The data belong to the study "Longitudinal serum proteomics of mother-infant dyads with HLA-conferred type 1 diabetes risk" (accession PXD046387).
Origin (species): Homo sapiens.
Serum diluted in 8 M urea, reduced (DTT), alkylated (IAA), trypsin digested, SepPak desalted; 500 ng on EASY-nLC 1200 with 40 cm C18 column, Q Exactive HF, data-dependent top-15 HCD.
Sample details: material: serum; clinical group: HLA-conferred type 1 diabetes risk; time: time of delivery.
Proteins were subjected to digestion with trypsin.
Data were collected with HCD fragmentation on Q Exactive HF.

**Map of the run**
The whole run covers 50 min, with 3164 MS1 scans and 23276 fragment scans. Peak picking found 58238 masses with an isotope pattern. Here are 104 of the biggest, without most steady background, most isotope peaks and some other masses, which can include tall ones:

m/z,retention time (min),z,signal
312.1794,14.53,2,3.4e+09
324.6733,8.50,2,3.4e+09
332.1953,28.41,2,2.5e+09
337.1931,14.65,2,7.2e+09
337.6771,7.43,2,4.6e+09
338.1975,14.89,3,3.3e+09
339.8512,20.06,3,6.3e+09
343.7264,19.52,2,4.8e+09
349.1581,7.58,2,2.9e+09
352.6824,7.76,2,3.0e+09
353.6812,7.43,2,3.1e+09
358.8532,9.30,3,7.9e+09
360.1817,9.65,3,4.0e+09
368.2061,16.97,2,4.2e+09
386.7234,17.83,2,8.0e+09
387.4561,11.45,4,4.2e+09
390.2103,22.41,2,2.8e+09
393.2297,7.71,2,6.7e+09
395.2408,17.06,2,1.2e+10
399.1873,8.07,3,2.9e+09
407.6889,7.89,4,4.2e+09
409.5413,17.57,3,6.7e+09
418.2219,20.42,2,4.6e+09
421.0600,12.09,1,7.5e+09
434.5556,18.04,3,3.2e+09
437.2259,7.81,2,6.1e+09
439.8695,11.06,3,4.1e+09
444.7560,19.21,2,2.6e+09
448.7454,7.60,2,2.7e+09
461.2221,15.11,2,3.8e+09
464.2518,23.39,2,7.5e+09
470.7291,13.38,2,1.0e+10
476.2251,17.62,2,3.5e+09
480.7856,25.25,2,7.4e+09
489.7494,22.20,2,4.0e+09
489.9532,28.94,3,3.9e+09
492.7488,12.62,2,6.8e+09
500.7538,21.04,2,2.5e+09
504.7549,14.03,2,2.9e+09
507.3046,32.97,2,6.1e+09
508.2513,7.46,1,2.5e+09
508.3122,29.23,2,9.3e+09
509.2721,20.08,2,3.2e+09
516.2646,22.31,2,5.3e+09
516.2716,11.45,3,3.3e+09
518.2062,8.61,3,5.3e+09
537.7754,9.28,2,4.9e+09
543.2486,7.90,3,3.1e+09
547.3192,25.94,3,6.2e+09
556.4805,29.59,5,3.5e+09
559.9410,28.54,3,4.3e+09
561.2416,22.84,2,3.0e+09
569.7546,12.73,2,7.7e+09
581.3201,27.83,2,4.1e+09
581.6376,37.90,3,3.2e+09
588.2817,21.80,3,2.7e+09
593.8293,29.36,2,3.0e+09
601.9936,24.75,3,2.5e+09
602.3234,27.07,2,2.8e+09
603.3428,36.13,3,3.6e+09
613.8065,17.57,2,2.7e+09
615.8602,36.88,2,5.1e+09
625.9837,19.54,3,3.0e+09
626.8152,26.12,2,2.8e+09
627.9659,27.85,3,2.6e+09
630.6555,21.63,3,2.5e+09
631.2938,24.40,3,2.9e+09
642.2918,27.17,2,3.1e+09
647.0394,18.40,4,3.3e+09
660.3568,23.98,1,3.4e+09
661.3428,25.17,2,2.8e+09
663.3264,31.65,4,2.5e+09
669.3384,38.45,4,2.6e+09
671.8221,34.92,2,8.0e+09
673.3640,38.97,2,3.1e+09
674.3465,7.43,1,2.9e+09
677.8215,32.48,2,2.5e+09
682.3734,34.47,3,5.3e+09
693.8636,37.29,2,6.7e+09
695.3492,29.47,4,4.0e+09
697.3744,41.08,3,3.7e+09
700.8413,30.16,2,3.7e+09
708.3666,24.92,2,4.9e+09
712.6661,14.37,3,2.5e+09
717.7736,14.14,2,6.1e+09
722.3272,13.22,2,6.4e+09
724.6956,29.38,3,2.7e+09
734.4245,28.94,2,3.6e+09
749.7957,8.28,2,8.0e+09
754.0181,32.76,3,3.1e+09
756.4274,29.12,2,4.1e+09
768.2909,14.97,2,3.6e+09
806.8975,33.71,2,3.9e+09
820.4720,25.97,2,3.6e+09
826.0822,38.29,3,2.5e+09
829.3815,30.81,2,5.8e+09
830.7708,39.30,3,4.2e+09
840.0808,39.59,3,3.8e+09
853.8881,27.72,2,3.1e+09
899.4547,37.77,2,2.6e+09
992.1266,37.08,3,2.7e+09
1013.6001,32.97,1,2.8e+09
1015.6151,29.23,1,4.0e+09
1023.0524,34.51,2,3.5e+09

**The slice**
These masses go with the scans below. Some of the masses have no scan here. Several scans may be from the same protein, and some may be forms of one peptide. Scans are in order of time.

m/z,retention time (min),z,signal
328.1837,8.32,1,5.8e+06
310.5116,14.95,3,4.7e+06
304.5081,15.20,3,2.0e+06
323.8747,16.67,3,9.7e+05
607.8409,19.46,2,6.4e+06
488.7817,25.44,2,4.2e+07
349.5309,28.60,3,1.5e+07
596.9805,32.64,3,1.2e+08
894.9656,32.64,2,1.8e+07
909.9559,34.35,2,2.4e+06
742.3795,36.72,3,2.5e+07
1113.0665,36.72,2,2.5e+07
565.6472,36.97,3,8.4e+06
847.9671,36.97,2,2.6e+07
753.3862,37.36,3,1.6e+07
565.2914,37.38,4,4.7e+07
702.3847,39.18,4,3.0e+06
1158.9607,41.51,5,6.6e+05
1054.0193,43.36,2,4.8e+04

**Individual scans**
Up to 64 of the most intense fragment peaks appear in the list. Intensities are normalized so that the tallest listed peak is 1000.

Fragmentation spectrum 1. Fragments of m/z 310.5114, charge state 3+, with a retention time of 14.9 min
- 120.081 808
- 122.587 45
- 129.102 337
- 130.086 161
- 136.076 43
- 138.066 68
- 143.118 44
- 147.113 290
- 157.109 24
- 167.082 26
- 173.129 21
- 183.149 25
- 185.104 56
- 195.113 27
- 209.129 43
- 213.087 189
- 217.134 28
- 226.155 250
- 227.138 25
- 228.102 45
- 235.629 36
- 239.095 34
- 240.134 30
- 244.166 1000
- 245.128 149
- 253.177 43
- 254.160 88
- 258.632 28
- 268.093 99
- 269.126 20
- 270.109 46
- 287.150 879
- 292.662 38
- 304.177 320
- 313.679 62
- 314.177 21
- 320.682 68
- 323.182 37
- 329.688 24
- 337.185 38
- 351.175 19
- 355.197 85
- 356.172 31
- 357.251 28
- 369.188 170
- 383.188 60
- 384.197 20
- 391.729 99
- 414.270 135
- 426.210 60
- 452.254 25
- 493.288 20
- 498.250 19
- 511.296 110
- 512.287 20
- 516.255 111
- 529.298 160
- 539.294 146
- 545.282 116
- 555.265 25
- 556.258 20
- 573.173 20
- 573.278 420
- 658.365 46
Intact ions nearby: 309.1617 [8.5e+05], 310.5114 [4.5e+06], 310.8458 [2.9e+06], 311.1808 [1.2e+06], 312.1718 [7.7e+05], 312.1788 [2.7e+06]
ID: FRPDGLPK
Est. probability: 99%
Ions assigned: y1 +K = 147.11, y2 +P = 244.17, y2++ = 122.59, y3 +L = 357.25, y4 +G = 414.27, y5 +D = 529.30, y6++ +P = 313.68, y7++ +R = 391.73, b2 +FR = 304.18, b4 +PD = 516.26, b4++ = 258.63, b5 +G = 573.28, y1-H2O = 129.10, y1-NH3 = 130.09, y2-H2O = 226.16, y2-NH3 = 227.14, b2-NH3 = 287.15, b4-H2O = 498.25, b5-H2O = 555.27, a5 = 545.28, int PD = 213.09, int RP = 254.16, int PDG = 270.11, int RPD = 369.19, int RPDG = 426.21, imm. F = 120.08

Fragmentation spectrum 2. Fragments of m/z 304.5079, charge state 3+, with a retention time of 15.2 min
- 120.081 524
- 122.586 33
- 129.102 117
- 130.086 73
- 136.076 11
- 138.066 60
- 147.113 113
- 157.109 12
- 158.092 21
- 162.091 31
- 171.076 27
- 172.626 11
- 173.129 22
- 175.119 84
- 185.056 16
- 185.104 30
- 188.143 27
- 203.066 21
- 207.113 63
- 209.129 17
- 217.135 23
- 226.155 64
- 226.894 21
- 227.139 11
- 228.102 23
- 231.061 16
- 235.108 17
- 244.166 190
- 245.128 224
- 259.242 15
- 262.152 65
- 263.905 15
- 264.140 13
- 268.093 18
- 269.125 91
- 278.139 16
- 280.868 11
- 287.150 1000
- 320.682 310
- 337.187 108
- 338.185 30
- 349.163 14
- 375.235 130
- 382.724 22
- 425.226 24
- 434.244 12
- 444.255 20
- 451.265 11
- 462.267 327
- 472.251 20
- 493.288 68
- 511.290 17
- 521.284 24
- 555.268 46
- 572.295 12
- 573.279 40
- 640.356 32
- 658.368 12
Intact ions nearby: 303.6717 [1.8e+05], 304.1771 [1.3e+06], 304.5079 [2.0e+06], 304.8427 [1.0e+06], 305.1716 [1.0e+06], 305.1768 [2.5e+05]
Compared with scan 1, this peptide measures about 18.01 Da lighter. Recurring here: that scan's y1, y2 and y2++. Moved by the same mass, divided by the ion's charge: scan 1's b5 to 555.27, y5 to 511.29, y7++ to 382.72.
ID: FRPD(-h2o)GLPK
Est. probability: 85%
Ions assigned: y1 +K = 147.11, y2 +P = 244.17, y2++ = 122.59, y5 +D(-h2o)GL = 511.29, y7++ +RP = 382.72, b5 = 555.27, b5++ = 278.14, y1-H2O = 129.10, y1-NH3 = 130.09, y2-H2O = 226.16, y2-NH3 = 227.14, b2-NH3 = 287.15, imm. F = 120.08

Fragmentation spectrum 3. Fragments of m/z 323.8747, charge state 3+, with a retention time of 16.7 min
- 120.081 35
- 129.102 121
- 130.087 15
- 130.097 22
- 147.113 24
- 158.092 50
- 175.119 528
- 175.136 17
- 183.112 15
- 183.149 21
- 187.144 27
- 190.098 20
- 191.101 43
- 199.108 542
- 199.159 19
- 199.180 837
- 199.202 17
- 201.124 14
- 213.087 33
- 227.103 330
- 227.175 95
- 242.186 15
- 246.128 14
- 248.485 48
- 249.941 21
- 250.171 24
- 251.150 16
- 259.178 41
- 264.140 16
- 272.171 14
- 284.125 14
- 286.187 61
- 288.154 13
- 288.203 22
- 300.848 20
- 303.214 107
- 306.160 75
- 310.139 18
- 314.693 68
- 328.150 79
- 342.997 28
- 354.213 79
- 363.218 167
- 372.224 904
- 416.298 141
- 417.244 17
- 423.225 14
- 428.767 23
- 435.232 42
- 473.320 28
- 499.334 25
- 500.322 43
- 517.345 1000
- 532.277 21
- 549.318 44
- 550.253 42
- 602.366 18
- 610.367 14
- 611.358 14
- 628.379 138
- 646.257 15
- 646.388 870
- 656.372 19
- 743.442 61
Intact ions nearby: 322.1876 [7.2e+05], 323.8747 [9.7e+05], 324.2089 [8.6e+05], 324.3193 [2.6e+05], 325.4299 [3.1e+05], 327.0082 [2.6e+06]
ID: LLPETLKR
Est. probability: 99%
Ions assigned: y1 +R = 175.12, y2 +K = 303.21, y3 +L = 416.30, y4 +T = 517.35, y4++ = 259.18, y5 +E = 646.39, y6 +P = 743.44, y6++ = 372.22, y6+++ = 248.49, y7++ +L = 428.77, b2 +LL = 227.18, y1-NH3 = 158.09, y2-NH3 = 286.19, y4-H2O = 499.33, y4-NH3 = 500.32, y4-H2O++ = 250.17, y5-H2O = 628.38, y5-H2O++ = 314.69, y6-H2O++ = 363.22, a2 = 199.18, int PE-CO = 199.11, int PE = 227.10, int LK = 242.19, int PET-H2O = 310.14, int PET = 328.15

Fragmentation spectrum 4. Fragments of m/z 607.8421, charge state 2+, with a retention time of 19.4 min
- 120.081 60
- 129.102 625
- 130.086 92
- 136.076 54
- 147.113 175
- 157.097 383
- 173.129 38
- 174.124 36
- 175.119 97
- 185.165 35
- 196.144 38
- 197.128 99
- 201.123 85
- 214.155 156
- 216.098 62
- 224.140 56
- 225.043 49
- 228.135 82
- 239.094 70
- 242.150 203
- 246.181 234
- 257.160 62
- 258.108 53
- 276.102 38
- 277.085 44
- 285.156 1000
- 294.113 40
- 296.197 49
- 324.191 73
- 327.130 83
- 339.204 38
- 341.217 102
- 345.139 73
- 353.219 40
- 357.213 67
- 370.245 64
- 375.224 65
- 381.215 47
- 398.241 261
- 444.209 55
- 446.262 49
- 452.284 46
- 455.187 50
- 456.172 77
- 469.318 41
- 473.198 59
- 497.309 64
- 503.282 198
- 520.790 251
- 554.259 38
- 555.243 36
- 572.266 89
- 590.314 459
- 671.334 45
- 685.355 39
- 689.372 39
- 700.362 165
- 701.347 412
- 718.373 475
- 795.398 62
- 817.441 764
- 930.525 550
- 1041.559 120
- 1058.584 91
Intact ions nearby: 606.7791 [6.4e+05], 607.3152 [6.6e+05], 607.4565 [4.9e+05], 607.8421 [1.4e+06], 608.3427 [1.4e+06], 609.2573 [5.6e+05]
ID: no peptide assigned

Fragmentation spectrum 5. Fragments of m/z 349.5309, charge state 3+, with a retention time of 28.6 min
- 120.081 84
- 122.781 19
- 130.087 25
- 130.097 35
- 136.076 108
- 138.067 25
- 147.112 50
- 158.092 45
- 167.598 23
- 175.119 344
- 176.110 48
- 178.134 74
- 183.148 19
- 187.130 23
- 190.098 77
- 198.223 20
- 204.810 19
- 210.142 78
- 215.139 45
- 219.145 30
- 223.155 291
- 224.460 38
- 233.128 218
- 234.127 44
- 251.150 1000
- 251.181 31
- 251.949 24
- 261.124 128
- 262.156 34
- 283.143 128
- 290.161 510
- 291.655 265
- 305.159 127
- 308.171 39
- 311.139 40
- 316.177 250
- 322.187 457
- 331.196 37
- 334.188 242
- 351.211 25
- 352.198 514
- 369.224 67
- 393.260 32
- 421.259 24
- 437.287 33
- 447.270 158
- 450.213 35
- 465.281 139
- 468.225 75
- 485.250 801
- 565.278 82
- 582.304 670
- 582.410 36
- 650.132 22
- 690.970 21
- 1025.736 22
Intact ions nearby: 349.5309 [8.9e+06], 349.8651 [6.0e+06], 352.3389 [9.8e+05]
ID: HLTIPYFR
Est. probability: 99%
Ions assigned: y1 +R = 175.12, y2 +F = 322.19, y3 +Y = 485.25, y4 +P = 582.30, y4++ = 291.66, b2 +HL = 251.15, b3 +T = 352.20, b4 +I = 465.28, y1-NH3 = 158.09, y2-NH3 = 305.16, y3-NH3 = 468.23, y4-NH3 = 565.28, y4-NH3++ = 283.14, b3-H2O = 334.19, b3-H2O++ = 167.60, b4-H2O = 447.27, a2 = 223.16, a4 = 437.29, int LT = 215.14, int PY-CO = 233.13, int PY = 261.12, int YF = 311.14, imm. F = 120.08, imm. Y = 136.08

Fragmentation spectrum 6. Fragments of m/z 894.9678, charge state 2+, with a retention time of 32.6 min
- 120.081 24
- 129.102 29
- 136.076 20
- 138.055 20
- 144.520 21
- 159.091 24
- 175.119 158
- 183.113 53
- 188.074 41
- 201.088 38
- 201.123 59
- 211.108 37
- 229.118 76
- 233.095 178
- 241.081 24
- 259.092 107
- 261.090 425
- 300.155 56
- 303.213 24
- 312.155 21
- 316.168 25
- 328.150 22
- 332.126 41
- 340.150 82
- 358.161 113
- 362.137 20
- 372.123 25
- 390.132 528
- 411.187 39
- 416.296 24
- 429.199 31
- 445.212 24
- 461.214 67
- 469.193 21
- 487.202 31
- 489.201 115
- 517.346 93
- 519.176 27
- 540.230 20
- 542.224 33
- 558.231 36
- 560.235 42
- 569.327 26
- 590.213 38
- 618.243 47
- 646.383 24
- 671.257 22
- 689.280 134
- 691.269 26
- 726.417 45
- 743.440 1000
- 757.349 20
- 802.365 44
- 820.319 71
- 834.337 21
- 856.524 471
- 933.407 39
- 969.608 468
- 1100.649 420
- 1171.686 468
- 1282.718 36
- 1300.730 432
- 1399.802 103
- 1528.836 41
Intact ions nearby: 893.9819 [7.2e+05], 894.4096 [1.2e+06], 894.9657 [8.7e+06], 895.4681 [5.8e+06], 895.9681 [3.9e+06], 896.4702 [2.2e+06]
Relative to scan 3, this peptide measures about 819.32 Da heavier. The peaks in common include that scan's y1, y2, y3, y4, y5 and y6.
ID: MEEVEAMLLPETLKR
Est. probability: 99%
Ions assigned: y1 +R = 175.12, y2 +K = 303.21, y3 +L = 416.30, y4 +T = 517.35, y5 +E = 646.38, y6 +P = 743.44, y7 +L = 856.52, y8 +L = 969.61, y9 +M = 1100.65, y10 +A = 1171.69, y11 +E = 1300.73, y12 +V = 1399.80, y13 +E = 1528.84, b2 +ME = 261.09, b3 +E = 390.13, b4 +V = 489.20, b5 +E = 618.24, b6 +A = 689.28, b7 +M = 820.32, b8 +L = 933.41, y6-NH3 = 726.42, y11-H2O = 1282.72, b3-H2O = 372.12, a2 = 233.10, a3 = 362.14, int EA = 201.09, int EV-CO = 201.12, int EV-H2O = 211.11, int EV = 229.12, int EE-H2O = 241.08, int EE = 259.09, int VEA = 300.16, int AML = 316.17, int PET = 328.15, int EAM = 332.13, int EEV-H2O = 340.15, int EEV = 358.16, int EVEA = 429.20, int EAML = 445.21, int EEVE = 487.20, int PETLK = 569.33

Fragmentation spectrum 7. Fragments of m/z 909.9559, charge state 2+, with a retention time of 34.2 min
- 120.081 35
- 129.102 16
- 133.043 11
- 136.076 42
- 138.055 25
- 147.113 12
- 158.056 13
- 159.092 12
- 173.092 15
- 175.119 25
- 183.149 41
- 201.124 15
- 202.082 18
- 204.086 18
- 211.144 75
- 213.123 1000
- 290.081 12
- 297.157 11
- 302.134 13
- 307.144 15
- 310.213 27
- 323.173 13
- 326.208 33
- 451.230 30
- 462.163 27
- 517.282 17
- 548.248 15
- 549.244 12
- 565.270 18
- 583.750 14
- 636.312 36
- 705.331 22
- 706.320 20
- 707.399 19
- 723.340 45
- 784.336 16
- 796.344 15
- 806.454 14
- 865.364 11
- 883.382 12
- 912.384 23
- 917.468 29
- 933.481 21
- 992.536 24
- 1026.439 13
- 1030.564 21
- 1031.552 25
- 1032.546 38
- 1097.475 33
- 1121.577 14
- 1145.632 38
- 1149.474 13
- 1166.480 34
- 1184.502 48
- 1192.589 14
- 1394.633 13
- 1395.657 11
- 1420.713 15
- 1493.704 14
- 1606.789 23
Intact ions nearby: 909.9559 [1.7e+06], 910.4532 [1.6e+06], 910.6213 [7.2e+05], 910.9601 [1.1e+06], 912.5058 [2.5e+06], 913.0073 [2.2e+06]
ID: TAEC(cam)PGPAQNASPLVLPP
Est. probability: 99%
Ions assigned: y2 +PP = 213.12, y3 +L = 326.21, b2 +TA = 173.09, b3 +E = 302.13, b4 +C(cam) = 462.16, b8 = 784.34, b9 +Q = 912.38, b10 +N = 1026.44, b11 +A = 1097.48, b12 +S = 1184.50, b14 +PL = 1394.63, b15 +V = 1493.70, b16 +L = 1606.79, b12-H2O = 1166.48, int PL-CO = 183.15, int PL = 211.14, int EC(cam) = 290.08, int PAQ = 297.16, int PLV = 310.21, int PGPA = 323.17, int PGPAQ = 451.23, int PGPAQN = 565.27, imm. C(cam) = 133.04

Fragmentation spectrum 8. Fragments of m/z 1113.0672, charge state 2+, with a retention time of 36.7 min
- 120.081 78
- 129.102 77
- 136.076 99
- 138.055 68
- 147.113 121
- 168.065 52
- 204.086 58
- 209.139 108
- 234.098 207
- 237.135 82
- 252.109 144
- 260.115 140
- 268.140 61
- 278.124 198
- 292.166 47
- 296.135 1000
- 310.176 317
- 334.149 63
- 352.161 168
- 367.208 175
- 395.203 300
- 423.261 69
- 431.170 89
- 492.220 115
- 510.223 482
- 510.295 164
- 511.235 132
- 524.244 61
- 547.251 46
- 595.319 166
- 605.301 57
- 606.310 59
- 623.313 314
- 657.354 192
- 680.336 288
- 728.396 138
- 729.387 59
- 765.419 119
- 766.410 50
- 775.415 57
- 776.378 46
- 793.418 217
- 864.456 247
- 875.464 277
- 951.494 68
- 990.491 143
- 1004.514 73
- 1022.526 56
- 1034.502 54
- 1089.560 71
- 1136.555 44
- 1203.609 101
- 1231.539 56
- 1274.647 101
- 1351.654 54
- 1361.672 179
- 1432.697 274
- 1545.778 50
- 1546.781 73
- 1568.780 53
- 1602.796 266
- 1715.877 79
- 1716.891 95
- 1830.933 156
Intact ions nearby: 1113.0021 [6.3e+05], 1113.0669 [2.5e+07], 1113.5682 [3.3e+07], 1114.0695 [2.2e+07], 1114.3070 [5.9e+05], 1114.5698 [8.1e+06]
ID: GTHVDLGLASANVDFAFSLYK
Est. probability: 99%
Ions assigned: y1 +K = 147.11, y2 +Y = 310.18, y3 +L = 423.26, y4 +S = 510.30, y5 +F = 657.35, y6 +A = 728.40, y7 +F = 875.46, y8 +D = 990.49, y9 +V = 1089.56, y10 +N = 1203.61, y11 +A = 1274.65, y12 +S = 1361.67, y13 +A = 1432.70, y14 +L = 1545.78, y15 +G = 1602.80, y16 +L = 1715.88, y17 +D = 1830.93, b3 +GTH = 296.14, b4 +V = 395.20, b5 +D = 510.22, b6 +L = 623.31, b7 +G = 680.34, b8 +L = 793.42, b9 +A = 864.46, b10 +S = 951.49, b11 +A = 1022.53, b12 +N = 1136.56, b16 = 1568.78, y1-H2O = 129.10, y2-H2O = 292.17, b3-H2O = 278.12, b5-H2O = 492.22, b6-H2O = 605.30, b8-H2O = 775.42, b11-H2O = 1004.51, b16-NH3++ = 776.38, a3 = 268.14, a4 = 367.21, a6 = 595.32, a8 = 765.42, int HV-CO = 209.14, int HV = 237.14, int HVD = 352.16, imm. F = 120.08, imm. Y = 136.08, y14 isotope = 1546.78, y16 isotope = 1716.89

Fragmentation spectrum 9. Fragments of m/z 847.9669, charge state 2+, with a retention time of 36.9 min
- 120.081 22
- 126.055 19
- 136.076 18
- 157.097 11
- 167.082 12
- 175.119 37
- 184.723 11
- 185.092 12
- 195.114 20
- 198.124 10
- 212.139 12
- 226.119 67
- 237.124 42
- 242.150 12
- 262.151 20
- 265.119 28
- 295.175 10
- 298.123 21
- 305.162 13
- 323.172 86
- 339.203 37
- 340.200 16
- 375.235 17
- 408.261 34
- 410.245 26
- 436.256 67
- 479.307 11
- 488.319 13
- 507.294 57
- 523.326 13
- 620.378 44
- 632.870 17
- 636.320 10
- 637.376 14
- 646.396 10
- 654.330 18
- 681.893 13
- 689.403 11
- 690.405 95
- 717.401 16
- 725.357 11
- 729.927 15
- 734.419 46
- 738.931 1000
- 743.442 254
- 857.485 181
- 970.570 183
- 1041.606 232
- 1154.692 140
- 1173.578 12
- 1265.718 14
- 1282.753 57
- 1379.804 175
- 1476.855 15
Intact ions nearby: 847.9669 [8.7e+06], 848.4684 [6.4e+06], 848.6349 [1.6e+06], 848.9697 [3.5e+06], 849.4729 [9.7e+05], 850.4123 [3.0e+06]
ID: MSPPQLALNPSALLSR
Est. probability: 99%
Ions assigned: y1 +R = 175.12, y2 +S = 262.15, y3 +L = 375.24, y4 +L = 488.32, y7 +PSA = 743.44, y8 +N = 857.49, y9 +L = 970.57, y10 +A = 1041.61, y11 +L = 1154.69, y12 +Q = 1282.75, y13 +P = 1379.80, y13++ = 690.41, y14 +P = 1476.86, y14++ = 738.93, b6 = 654.33, y12-NH3 = 1265.72, y12-H2O++ = 632.87, y13-NH3++ = 681.89, y14-H2O++ = 729.93, b3-H2O = 298.12, b6-H2O = 636.32, int SP-CO = 157.10, int SP-H2O = 167.08, int SP = 185.09, int PP = 195.11, int PQ-CO = 198.12, int PQ = 226.12, int QL = 242.15, int PPQ = 323.17, int PQL = 339.20, int PPQL = 436.26, int PPQLA = 507.29, int PQLAL = 523.33, int PPQLAL = 620.38

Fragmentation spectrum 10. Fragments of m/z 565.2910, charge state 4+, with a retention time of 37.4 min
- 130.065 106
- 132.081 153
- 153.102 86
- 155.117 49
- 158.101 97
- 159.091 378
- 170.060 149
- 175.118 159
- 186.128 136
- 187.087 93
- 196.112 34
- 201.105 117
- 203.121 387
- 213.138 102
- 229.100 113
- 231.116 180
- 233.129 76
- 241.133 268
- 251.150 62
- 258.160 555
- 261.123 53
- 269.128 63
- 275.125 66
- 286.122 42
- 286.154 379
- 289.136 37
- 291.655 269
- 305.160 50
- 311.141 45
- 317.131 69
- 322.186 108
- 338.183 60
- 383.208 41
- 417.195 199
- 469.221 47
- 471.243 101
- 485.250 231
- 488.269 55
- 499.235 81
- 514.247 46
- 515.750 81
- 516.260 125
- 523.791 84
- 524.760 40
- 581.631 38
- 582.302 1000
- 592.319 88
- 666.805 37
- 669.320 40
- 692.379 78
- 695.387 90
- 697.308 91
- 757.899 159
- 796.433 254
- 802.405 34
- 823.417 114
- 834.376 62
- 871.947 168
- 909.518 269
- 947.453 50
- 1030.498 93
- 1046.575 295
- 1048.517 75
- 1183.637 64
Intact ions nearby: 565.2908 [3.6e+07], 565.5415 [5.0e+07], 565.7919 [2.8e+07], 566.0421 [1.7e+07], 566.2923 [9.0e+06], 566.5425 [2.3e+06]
Relative to scan 5, the neutral mass is about 1211.56 Da heavier. Shared peaks include that scan's y1, y2, y3, y4 and y4++.
ID: WVMVPMMSLHHLTIPYFR
Est. probability: 99%
Ions assigned: y1 +R = 175.12, y2 +F = 322.19, y3 +Y = 485.25, y4 +P = 582.30, y4++ = 291.66, y5 +I = 695.39, y6 +T = 796.43, y7 +L = 909.52, y8 +H = 1046.58, y8++ = 523.79, y9 +H = 1183.64, y9++ = 592.32, y11++ +SL = 692.38, y12++ +M = 757.90, y13++ +M = 823.42, y14++ +P = 871.95, y14+++ = 581.63, b2 +WV = 286.15, b3 +M = 417.20, b4 +V = 516.26, y2-NH3 = 305.16, a2 = 258.16, a4 = 488.27, int PM-CO = 201.11, int VM-CO = 203.12, int PM = 229.10, int VM = 231.12, int PY-CO = 233.13, int LH = 251.15, int PY = 261.12, int HH = 275.13, int YF = 311.14, int SLH = 338.18, int MSLH = 469.22, imm. W = 159.09

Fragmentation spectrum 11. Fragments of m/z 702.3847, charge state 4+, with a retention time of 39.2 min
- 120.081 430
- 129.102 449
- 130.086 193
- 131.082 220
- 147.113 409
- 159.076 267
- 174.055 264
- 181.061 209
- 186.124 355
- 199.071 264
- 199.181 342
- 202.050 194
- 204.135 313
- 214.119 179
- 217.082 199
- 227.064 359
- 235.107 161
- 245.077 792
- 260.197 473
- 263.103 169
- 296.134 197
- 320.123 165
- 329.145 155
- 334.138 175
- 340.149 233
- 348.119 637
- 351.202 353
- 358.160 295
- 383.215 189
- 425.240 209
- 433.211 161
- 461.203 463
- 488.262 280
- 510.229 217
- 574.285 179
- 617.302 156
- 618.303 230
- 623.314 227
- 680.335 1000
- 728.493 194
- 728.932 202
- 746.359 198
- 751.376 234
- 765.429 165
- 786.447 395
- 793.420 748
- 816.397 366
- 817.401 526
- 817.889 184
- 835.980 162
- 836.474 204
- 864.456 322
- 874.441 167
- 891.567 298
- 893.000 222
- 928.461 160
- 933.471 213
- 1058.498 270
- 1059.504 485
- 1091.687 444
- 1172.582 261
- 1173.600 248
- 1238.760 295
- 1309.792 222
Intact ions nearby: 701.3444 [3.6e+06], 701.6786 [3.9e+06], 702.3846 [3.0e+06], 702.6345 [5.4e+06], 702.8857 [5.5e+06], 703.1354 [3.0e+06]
Relative to scan 8, this peptide measures about 581.39 Da heavier. Recurring here: that scan's b3, b5, b6, b7, b8, b9 and y1. Shifted by that mass: that scan's y2 to 891.57 (y7 here), y4 to 1091.69 (y9 here), y5 to 1238.76 (y10 here), y6 to 1309.79 (y11 here).
ID: GTHVDLGLASANVDFAFSLYKQLVLK
Est. probability: 99%
Ions assigned: y1 +K = 147.11, y2 +L = 260.20, y7 = 891.57, y9 +SL = 1091.69, y10 +F = 1238.76, y11 +A = 1309.79, y12++ +F = 728.93, y13++ +D = 786.45, y14++ +V = 835.98, y15++ +N = 893.00, b2 +GT = 159.08, b3 +H = 296.13, b5 +VD = 510.23, b6 +L = 623.31, b7 +G = 680.34, b8 +L = 793.42, b9 +A = 864.46, y1-H2O = 129.10, y1-NH3 = 130.09, b10-H2O = 933.47, a2 = 131.08, a8 = 765.43, int NVD = 329.15, int DFA = 334.14, int VDFA = 433.21, imm. F = 120.08, y14++ isotope = 836.47

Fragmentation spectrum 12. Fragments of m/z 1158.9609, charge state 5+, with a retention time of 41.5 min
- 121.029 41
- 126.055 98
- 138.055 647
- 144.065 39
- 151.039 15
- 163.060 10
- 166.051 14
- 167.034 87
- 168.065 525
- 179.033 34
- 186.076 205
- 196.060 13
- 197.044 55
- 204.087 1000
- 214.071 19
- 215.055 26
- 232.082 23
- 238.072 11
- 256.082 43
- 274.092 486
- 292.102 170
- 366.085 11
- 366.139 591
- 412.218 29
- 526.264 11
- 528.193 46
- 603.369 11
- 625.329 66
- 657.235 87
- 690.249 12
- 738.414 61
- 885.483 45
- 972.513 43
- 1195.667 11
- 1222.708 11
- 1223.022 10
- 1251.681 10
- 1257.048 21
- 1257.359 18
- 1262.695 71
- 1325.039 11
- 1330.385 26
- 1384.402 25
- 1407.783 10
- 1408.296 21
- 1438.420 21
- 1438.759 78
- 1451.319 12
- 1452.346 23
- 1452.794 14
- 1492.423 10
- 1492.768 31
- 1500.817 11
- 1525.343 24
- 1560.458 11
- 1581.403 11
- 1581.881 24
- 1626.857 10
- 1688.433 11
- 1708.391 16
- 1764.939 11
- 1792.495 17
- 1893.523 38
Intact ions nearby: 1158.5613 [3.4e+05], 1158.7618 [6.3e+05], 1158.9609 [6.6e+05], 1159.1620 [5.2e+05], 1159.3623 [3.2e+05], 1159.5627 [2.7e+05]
ID: APDKNVIFSPLSISTALAFLSLGAHNTTLTEILK, glycosylated (about 2206 Da of glycan, composition uncertain), taking the precursor as the M+2 isotope peak
Est. probability: 90%
Ions assigned: y5 = 603.37, b4 = 412.22, b5 +N = 526.26, b6 +V = 625.33, b7 +I = 738.41, b8 +F = 885.48, b9 +S = 972.51, b12-H2O = 1251.68, HexNAc fragment oxonium = 138.06, HexNAc fragment oxonium = 144.07, HexNAc-2H2O oxonium = 168.07, HexNAc-H2O oxonium = 186.08, HexNAc oxonium = 204.09, NeuAc-H2O oxonium = 274.09, NeuAc oxonium = 292.10, HexHexNAc oxonium = 366.14, Hex2HexNAc oxonium = 528.19, HexHexNAcNeuAc oxonium = 657.24, Y1+++ = 1262.70, Y2+++ = 1330.39, Y3+++ = 1384.40, Y4+++ = 1438.42, Y5+++ = 1492.42, Y1++ = 1893.52, Y4+++ isotope = 1438.76, Y5+++ isotope = 1492.77

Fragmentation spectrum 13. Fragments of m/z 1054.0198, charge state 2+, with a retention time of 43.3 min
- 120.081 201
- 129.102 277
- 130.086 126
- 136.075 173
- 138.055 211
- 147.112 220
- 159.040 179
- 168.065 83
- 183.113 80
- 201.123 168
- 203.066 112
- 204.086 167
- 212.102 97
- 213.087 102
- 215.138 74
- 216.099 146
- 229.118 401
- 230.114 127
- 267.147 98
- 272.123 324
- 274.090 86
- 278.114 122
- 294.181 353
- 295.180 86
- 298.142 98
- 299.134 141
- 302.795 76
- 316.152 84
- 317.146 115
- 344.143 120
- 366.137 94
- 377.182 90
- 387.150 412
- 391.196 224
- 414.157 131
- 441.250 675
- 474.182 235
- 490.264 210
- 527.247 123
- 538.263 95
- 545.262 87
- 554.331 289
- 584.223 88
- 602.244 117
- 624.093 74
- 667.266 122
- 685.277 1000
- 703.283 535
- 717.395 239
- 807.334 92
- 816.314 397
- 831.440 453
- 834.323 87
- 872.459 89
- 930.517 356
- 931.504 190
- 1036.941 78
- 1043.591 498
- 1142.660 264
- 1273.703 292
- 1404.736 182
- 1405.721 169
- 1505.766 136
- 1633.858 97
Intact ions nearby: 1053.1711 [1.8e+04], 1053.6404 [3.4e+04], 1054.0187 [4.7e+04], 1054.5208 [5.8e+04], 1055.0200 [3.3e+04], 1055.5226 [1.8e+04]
ID: (carb)-DLDSQTMMVLVNYIFFK
Est. probability: 90%
Ions assigned: y1 +K = 147.11, y2 +F = 294.18, y3 +F = 441.25, y4 +I = 554.33, y5 +Y = 717.40, y6 +N = 831.44, y7 +V = 930.52, y8 +L = 1043.59, y9 +V = 1142.66, y10 +M = 1273.70, y11 +M = 1404.74, y13 +QT = 1633.86, b1 +(carb)-D = 159.04, b2 +L = 272.12, b3 +D = 387.15, b4 +S = 474.18, b5 +Q = 602.24, b6 +T = 703.28, b7 +M = 834.32, y1-H2O = 129.10, y1-NH3 = 130.09, b5-H2O = 584.22, b6-H2O = 685.28, b7-H2O = 816.31, int LD-CO = 201.12, int DS = 203.07, int QT-H2O = 212.10, int SQ = 216.10, int LD = 229.12, int QT = 230.11, int NY = 278.11, int SQT-H2O = 299.13, int LDS = 316.15, int SQT = 317.15, int VNY = 377.18, int NYI = 391.20, int LVNY = 490.26, int NYIF = 538.26, imm. F = 120.08, imm. Y = 136.08

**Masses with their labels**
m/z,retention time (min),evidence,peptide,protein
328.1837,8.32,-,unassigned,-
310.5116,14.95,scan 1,FRPDGLPK,SAA4
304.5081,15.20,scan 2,FRPD(-h2o)GLPK,SAA4
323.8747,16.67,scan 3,LLPETLKR,SERPINA3
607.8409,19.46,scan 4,unassigned,-
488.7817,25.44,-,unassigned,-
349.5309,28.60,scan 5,HLTIPYFR,SERPINA3
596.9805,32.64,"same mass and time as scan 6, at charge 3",MEEVEAMLLPETLKR,SERPINA3
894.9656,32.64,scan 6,MEEVEAMLLPETLKR,SERPINA3
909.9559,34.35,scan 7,TAEC(cam)PGPAQNASPLVLPP,FETUB
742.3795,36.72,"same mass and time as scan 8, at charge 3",GTHVDLGLASANVDFAFSLYK,SERPINA3
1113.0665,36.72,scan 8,GTHVDLGLASANVDFAFSLYK,SERPINA3
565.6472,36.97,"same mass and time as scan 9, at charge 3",MSPPQLALNPSALLSR,FETUB
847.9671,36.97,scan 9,MSPPQLALNPSALLSR,FETUB
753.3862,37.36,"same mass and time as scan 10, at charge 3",WVMVPMMSLHHLTIPYFR,SERPINA3
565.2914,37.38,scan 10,WVMVPMMSLHHLTIPYFR,SERPINA3
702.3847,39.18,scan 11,GTHVDLGLASANVDFAFSLYKQLVLK,SERPINA3
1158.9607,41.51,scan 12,"APDKNVIFSPLSISTALAFLSLGAHNTTLTEILK with an N-glycan of about 2206 Da, composition not settled, taking the precursor as the M+2 isotope peak",SERPINA3
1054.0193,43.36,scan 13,(carb)-DLDSQTMMVLVNYIFFK,SERPINA3

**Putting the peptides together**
- Scans 3, 5, 6, 8, 10, 11, 12 and 13: 8 peptides of Alpha-1-antichymotrypsin (SERPINA3, P01011). These scans cover residues 42-101, 198-214, 238-255 and 284-298 of its 423 residues.
- Scans 7 and 9: 2 peptides of Fetuin-B (FETUB, Q9UGM5). These scans cover residues 19-34 and 365-382 of its 382 residues.